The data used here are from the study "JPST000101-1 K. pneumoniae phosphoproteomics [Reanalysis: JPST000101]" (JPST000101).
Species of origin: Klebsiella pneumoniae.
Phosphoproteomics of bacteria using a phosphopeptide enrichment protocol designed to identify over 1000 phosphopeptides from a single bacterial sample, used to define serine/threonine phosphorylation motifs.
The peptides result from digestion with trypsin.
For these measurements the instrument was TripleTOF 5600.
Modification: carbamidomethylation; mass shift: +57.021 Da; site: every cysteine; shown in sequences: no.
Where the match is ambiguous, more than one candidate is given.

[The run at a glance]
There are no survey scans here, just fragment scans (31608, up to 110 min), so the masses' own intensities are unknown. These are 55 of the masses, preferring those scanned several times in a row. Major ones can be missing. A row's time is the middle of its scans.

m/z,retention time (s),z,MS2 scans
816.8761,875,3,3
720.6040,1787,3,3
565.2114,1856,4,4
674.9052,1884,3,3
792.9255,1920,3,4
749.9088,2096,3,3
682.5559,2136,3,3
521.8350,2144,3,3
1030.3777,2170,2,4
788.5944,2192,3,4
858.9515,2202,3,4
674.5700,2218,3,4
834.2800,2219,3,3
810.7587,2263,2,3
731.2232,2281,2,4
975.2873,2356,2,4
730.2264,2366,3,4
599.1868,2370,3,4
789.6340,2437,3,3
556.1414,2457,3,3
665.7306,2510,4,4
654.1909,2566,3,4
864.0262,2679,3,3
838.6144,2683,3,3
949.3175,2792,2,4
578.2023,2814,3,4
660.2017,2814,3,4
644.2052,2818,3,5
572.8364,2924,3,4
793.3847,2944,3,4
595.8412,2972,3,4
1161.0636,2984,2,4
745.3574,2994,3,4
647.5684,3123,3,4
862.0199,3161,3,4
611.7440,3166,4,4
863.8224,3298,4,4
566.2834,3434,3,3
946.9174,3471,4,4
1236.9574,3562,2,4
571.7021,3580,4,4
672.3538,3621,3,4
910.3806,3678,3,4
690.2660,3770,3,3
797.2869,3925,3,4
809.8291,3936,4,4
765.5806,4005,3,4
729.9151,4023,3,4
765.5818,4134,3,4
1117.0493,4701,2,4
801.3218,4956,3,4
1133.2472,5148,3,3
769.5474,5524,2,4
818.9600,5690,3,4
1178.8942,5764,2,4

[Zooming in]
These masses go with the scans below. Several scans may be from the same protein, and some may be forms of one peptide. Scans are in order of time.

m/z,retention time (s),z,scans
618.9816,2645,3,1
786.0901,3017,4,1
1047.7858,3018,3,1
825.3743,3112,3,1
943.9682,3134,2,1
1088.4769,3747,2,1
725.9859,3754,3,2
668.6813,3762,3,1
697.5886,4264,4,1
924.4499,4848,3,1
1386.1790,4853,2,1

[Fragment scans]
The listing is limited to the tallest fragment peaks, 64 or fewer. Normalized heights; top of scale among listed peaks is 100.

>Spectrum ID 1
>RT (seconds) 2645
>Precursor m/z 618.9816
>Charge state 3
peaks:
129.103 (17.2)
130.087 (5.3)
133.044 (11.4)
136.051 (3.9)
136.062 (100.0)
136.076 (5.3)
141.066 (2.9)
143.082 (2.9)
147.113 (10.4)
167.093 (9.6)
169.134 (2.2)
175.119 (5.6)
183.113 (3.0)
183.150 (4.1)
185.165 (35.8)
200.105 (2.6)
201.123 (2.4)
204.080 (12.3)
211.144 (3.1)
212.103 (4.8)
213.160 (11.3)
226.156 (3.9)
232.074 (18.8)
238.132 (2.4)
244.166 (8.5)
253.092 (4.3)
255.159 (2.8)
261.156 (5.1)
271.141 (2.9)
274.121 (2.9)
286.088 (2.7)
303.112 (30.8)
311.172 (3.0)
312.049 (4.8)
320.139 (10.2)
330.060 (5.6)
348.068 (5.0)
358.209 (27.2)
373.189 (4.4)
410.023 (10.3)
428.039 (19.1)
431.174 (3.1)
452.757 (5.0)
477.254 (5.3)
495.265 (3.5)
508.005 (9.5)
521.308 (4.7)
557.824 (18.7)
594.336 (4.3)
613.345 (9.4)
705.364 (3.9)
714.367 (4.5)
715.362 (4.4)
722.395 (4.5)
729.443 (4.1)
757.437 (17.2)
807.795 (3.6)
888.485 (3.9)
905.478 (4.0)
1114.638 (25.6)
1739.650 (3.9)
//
Candidates:
#1 VLCAAQPLS(ph)IQVHPNK (confidence 99%)
From: Mannose-6-phosphate isomerase (manA, A0A483JRT4)
Peak identities:
y1 147.113
y2 261.156
y3 358.209
y4 495.265
y5 594.336
y6 722.395
b2 213.160
b3 373.189
y1-H2O 129.103
y1-NH3 130.087
y4-H2O 477.254
y6-NH3 705.364
y8-H3PO4^2 452.757
y10-H3PO4 1114.638
y10-H3PO4^2 557.824
a2 185.165
internal AAQ 271.141
internal CAA 303.112
internal CAAQ 431.174
immonium C(cam) 133.044

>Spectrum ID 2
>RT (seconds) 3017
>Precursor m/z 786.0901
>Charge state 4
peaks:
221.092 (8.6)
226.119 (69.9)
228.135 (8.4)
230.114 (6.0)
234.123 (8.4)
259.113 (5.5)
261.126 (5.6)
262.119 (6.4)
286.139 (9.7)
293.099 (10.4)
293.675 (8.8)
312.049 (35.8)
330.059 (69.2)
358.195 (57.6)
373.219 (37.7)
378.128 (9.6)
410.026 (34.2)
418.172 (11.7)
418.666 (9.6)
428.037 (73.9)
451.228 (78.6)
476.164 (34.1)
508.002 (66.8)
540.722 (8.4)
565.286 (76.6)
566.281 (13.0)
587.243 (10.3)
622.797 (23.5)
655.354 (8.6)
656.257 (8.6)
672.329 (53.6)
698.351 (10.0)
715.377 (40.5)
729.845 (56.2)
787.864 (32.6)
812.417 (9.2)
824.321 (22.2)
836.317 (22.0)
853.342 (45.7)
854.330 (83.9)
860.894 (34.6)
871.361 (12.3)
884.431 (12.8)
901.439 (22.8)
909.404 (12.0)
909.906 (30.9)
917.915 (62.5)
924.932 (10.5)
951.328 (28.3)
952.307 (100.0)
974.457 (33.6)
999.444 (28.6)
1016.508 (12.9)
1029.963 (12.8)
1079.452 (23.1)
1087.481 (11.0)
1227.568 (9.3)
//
Candidates:
#1 QS(ph)SERDADPQINFDDVDLDADEGRPTR (confidence 45%)
#2 QSS(ph)ERDADPQINFDDVDLDADEGRPTR (confidence 45%)
Localization is not certain.
From: Sporulation domain-containing protein (damX_2, A0A377YTH3)
Peak identities for the leading candidate:
y3 373.219
y5^2 293.675
y6^2 358.195
y8^2 451.228
y10^2 565.286
y11^2 622.797
y12^2 672.329
y13^2 729.845
y15^2 860.894
y16^2 917.915
y17^2 974.457
y9-NH3 999.444
y11-NH3 1227.568
y16-NH3^2 909.404
y18-NH3^2 1029.963
b8-H3PO4 871.361
b8-H2O 951.328
b8-NH3 952.307
b8-H2O^2 476.164
internal PQ 226.119
internal IN 228.135
internal NF-CO 234.123
internal NF 262.119
internal FDD 378.128

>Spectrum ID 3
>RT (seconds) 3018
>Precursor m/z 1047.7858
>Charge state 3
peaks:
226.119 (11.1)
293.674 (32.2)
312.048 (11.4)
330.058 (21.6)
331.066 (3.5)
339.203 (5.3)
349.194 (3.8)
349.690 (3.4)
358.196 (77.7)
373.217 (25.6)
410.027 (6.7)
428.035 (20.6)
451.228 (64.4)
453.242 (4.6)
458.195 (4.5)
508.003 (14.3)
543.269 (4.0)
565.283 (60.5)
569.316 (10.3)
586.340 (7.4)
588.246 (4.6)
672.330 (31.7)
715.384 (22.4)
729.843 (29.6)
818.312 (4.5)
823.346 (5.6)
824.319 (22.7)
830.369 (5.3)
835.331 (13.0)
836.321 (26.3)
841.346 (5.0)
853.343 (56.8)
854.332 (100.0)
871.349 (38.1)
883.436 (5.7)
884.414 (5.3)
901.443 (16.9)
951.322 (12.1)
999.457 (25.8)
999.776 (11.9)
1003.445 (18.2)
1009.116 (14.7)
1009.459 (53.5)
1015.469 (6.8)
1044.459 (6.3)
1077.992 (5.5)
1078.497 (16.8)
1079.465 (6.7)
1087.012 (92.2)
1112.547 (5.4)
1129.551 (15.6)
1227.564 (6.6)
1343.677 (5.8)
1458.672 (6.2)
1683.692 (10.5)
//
Candidates:
#1 QS(ph)SERDADPQINFDDVDLDADEGRPTR (confidence 45%)
#2 QSS(ph)ERDADPQINFDDVDLDADEGRPTR (confidence 45%)
Localization is not certain.
From: Sporulation domain-containing protein (damX_2, A0A377YTH3)
Peak identities for the leading candidate:
y3 373.217
y5 586.340
y5^2 293.674
y6 715.384
y6^2 358.196
y8 901.443
y8^2 451.228
y10 1129.551
y10^2 565.283
y12^2 672.330
y13 1458.672
y13^2 729.843
y19^2 1087.012
y5-NH3 569.316
y6-H2O^2 349.194
y8-H2O 883.436
y8-NH3 884.414
y9-NH3 999.457
y10-NH3 1112.547
y11-NH3 1227.564
y19-H2O^2 1077.992
y19-NH3^2 1078.497
b8-H3PO4 871.349
b8-H2O 951.322
internal PQ 226.119
internal PQI 339.203
internal PQIN 453.242
internal RDAD 458.195

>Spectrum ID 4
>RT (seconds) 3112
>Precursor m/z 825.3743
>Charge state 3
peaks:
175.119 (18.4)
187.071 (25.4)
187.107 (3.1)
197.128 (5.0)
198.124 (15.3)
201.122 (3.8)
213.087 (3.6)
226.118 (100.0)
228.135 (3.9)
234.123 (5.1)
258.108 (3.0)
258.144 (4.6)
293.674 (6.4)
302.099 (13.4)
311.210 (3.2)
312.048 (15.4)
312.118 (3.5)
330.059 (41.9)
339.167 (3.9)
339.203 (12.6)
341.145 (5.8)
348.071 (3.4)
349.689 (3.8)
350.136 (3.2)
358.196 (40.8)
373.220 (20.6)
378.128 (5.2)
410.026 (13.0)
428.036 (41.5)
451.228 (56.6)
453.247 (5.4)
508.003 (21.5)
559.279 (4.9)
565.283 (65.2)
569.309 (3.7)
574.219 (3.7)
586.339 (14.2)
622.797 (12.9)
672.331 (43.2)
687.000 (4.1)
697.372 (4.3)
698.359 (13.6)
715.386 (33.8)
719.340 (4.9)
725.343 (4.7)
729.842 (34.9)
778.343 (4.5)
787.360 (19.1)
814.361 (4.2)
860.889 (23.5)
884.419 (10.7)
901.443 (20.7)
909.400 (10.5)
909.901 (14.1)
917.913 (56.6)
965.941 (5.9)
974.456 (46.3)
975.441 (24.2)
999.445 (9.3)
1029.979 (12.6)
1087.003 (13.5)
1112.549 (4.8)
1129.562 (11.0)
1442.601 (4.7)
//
Candidates:
#1 DADPQINFDDVDLDADEGRPTR (confidence 99%)
From: Sporulation domain-containing protein (damX_2, A0A377YTH3)
Peak identities:
y1 175.119
y3 373.220
y5 586.339
y5^2 293.674
y6 715.386
y6^2 358.196
y8 901.443
y8^2 451.228
y10 1129.562
y10^2 565.283
y11^2 622.797
y12^2 672.331
y13^2 729.842
y14^2 787.360
y15^2 860.889
y16^2 917.913
y17^2 974.456
y19^2 1087.003
b2 187.071
b3 302.099
y5-NH3 569.309
y6-H2O 697.372
y6-NH3 698.359
y8-NH3 884.419
y9-NH3 999.445
y14-H2O^2 778.343
y16-NH3^2 909.400
y17-NH3^2 965.941
y18-NH3^2 1029.979
internal PQ-CO 198.124
internal DP 213.087
internal PQ 226.118
internal IN 228.135
internal PQI 339.203
internal DPQ 341.145
internal FDD 378.128
internal PQIN 453.247
y16-NH3^2+i 909.901

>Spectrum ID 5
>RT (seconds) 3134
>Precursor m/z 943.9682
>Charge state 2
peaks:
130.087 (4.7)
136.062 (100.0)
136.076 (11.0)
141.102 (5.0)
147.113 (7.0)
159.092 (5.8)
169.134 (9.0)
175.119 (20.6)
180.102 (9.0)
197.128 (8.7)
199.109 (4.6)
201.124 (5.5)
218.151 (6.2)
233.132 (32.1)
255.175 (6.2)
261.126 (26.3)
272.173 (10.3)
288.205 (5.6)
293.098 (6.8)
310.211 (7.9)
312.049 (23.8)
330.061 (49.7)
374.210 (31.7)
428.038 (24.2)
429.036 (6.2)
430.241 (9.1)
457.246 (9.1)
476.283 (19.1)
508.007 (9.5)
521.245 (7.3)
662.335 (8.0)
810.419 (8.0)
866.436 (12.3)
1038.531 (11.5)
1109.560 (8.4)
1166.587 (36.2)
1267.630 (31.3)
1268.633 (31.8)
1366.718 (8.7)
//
Candidates:
#1 M(ox)IIM(ox)VTGATAGFGESITR (confidence 99%)
From: NADP-dependent 3-hydroxy acid dehydrogenase YdfG (A0A220NYZ8)
Peak identities:
y1 175.119
y4 476.283
y8 866.436
y10 1038.531
y11 1109.560
y12 1166.587
y13 1267.630
b2 261.126
b3 374.210
b4 521.245
b2-CH4SO 197.128
b3-CH4SO 310.211
b4-CH4SO 457.246
a2 233.132
y13+i 1268.633

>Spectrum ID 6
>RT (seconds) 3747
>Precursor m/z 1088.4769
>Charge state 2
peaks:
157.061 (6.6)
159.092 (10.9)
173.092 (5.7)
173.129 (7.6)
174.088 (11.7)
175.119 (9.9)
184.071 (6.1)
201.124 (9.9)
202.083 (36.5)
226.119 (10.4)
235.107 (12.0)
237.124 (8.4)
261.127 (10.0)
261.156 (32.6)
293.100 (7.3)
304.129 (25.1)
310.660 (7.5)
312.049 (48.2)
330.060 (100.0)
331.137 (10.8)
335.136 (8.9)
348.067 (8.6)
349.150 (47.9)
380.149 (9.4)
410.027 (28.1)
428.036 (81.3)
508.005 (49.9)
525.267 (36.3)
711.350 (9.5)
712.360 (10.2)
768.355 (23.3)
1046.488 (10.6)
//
Candidates:
#1 NSFSANDFTFNYGWTYNK (confidence 90%)
From: Outer membrane protein assembly factor BamA (bamA, A6T4X9)
Peak identities:
y2 261.156
y4 525.267
y5 711.350
b2 202.083
b3 349.150
b2-H2O 184.071
b3-H2O 331.137
a2 174.088
internal NYG 335.136
immonium W 159.092

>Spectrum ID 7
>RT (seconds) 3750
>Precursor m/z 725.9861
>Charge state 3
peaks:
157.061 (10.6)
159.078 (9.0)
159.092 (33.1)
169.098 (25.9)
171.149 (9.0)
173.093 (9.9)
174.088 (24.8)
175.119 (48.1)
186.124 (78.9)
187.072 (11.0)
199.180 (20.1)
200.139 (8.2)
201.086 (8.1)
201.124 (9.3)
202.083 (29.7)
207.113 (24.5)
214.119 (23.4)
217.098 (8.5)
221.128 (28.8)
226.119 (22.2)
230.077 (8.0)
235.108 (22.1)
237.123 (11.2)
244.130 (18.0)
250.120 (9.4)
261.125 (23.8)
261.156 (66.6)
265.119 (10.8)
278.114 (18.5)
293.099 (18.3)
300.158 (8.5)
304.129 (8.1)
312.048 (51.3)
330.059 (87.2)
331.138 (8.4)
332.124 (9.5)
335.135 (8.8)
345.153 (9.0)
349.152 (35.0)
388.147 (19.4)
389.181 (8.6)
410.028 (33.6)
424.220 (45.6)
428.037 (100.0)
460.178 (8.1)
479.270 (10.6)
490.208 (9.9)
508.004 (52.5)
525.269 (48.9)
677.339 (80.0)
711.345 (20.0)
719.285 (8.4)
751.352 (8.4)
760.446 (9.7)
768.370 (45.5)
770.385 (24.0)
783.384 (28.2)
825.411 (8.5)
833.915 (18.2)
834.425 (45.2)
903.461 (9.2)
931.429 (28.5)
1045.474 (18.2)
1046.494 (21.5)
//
The same neutral mass as scan 6, in a different charge state and at about the same time. Shared peaks include scan 6's b2, b3, y2, y4 and y5.
Candidates:
#1 NSFSANDFTFNYGWTYNK (confidence 99%)
From: Outer membrane protein assembly factor BamA (bamA, A6T4X9)
Peak identities:
y2 261.156
y3 424.220
y4 525.269
y5 711.345
y6 768.370
y7 931.429
y8 1045.474
b2 202.083
b3 349.152
y2-NH3 244.130
y6-NH3 751.352
b3-H2O 331.138
b3-NH3 332.124
a2 174.088
internal NYG 335.135
internal GWT 345.153
internal SAND 388.147
immonium W 159.092

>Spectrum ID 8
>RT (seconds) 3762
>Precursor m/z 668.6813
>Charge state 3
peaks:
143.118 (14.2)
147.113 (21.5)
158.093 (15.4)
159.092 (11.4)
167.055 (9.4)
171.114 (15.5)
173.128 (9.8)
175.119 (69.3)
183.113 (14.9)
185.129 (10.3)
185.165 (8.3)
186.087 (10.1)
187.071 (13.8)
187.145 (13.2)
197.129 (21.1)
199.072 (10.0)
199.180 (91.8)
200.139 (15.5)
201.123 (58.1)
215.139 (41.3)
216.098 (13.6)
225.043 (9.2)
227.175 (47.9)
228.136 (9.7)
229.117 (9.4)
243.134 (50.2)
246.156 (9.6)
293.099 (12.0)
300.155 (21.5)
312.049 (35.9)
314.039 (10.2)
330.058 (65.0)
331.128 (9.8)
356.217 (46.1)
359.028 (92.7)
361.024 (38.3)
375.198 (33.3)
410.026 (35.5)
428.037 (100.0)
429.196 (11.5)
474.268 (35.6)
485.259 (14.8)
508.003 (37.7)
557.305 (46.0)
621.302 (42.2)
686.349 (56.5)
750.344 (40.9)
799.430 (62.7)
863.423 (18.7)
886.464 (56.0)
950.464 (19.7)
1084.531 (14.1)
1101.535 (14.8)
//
Candidates:
#1 ILEIEGIANTSLEM(ox)VAER (confidence 99%)
From: Putative transcriptional regulator (yjdC, A0A2X3DC47)
Peak identities:
y1 175.119
y3 375.198
y4 474.268
y5 621.302
y6 750.344
y7 863.423
y8 950.464
b2 227.175
b3 356.217
y1-NH3 158.093
y5-CH4SO 557.305
y6-CH4SO 686.349
y7-CH4SO 799.430
y8-CH4SO 886.464
a2 199.180
internal IEG 300.155
internal EIEG 429.196
internal LEIE 485.259

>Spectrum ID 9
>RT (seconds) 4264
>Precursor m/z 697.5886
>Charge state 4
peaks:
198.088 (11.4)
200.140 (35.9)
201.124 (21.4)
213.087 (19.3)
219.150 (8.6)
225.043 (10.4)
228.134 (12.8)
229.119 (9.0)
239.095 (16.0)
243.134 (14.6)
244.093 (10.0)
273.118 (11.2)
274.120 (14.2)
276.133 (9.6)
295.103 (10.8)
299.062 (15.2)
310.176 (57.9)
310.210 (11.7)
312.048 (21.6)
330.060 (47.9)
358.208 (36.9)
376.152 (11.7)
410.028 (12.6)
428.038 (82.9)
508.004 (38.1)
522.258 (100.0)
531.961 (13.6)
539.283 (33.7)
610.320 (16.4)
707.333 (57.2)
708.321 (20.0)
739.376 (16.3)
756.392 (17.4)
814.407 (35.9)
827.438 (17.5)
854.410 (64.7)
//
Candidates:
#1 ASNIGEIAAAGADM(ox)FVAGSAIFGQPDYK (confidence 90%)
From: Ribulose-phosphate 3-epimerase (rpe, A0AB74QL09)
Peak identities:
y2 310.176
y4 522.258
y6 707.333
y7 854.410
b3 273.118
b8 756.392
b9 827.438
b8-NH3 739.376
internal VAG 228.134
internal GAD 244.093
internal PDY 376.152

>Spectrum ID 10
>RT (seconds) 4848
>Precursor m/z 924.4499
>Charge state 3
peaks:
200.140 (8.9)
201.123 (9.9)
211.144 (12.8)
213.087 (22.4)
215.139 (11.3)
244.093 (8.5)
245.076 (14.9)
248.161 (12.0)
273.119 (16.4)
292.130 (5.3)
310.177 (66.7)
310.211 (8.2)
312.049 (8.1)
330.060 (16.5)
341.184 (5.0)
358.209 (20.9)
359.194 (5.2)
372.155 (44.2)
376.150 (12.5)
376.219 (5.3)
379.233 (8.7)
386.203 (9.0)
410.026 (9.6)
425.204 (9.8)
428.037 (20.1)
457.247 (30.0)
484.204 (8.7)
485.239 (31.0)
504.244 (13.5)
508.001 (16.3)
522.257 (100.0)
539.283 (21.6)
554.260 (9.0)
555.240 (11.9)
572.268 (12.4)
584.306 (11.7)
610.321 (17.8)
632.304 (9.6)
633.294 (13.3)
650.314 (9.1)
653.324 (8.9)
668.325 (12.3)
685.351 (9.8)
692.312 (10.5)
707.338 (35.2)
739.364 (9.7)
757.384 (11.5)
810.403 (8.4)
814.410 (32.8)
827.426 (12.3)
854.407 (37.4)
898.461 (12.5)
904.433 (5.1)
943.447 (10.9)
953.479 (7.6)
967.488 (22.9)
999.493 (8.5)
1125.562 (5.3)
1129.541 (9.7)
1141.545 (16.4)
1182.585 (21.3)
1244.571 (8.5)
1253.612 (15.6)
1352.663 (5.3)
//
Relative to scan 9, the neutral mass is about 16.00 Da lighter. The peaks in common include scan 9's b3, b9, y2, y4, y6 and y7.
Candidates:
#1 ASNIGEIAAAGADMFVAGSAIFGQPDYK (confidence 99%)
From: Ribulose-phosphate 3-epimerase (rpe, A0AB74QL09)
Peak identities:
y2 310.177
y3 425.204
y4 522.257
y5 650.314
y6 707.338
y7 854.407
y8 967.488
y10 1125.562
y11 1182.585
y12 1253.612
b3 273.119
b4 386.203
b6 572.268
b7 685.351
b9 827.426
b10 898.461
b13 1141.545
y4-H2O 504.244
y5-H2O 632.304
y5-NH3 633.294
b6-H2O 554.260
b6-NH3 555.240
b7-NH3 668.325
b8-NH3 739.364
b9-NH3 810.403
a4 358.209
internal PD 213.087
internal GAD 244.093
internal PDY 376.150

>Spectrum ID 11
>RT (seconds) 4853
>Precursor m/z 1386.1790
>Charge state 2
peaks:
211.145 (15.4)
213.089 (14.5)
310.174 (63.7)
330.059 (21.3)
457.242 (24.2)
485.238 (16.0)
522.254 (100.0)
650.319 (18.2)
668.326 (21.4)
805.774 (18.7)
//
The same neutral mass as scan 10, at another charge and at about the same time. Shared peaks include scan 10's y2, y4 and y5.
Candidates:
#1 ASNIGEIAAAGADMFVAGSAIFGQPDYK (confidence 60%)
From: Ribulose-phosphate 3-epimerase (rpe, A0AB74QL09), if the peptide is right
Peak identities:
y2 310.174
y4 522.254
y5 650.319
b7-NH3 668.326
internal PD 213.089

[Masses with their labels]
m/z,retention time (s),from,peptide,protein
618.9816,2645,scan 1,VLCAAQPLS(ph)IQVHPNK,manA
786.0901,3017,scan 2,QS(ph)SERDADPQINFDDVDLDADEGRPTR (site uncertain),Sporulation domain-containing protein (A0A377YTH3)
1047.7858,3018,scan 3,QS(ph)SERDADPQINFDDVDLDADEGRPTR (site uncertain),Sporulation domain-containing protein (A0A377YTH3)
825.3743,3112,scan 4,DADPQINFDDVDLDADEGRPTR,Sporulation domain-containing protein (A0A377YTH3)
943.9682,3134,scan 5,M(ox)IIM(ox)VTGATAGFGESITR,NADP-dependent 3-hydroxy acid dehydrogenase YdfG (A0A220NYZ8)
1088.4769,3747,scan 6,NSFSANDFTFNYGWTYNK,bamA
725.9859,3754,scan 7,NSFSANDFTFNYGWTYNK,bamA
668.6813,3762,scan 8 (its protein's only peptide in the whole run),ILEIEGIANTSLEM(ox)VAER,yjdC (rests on one peptide)
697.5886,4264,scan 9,ASNIGEIAAAGADM(ox)FVAGSAIFGQPDYK,rpe
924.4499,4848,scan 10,ASNIGEIAAAGADMFVAGSAIFGQPDYK,rpe
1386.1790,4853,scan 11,ASNIGEIAAAGADMFVAGSAIFGQPDYK (uncertain),"rpe, if the peptide is right"

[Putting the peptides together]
- Scans 2, 3 and 4: 2 peptides of Sporulation domain-containing protein (damX_2, A0A377YTH3). These scans cover residues 24-50 of its 380 residues.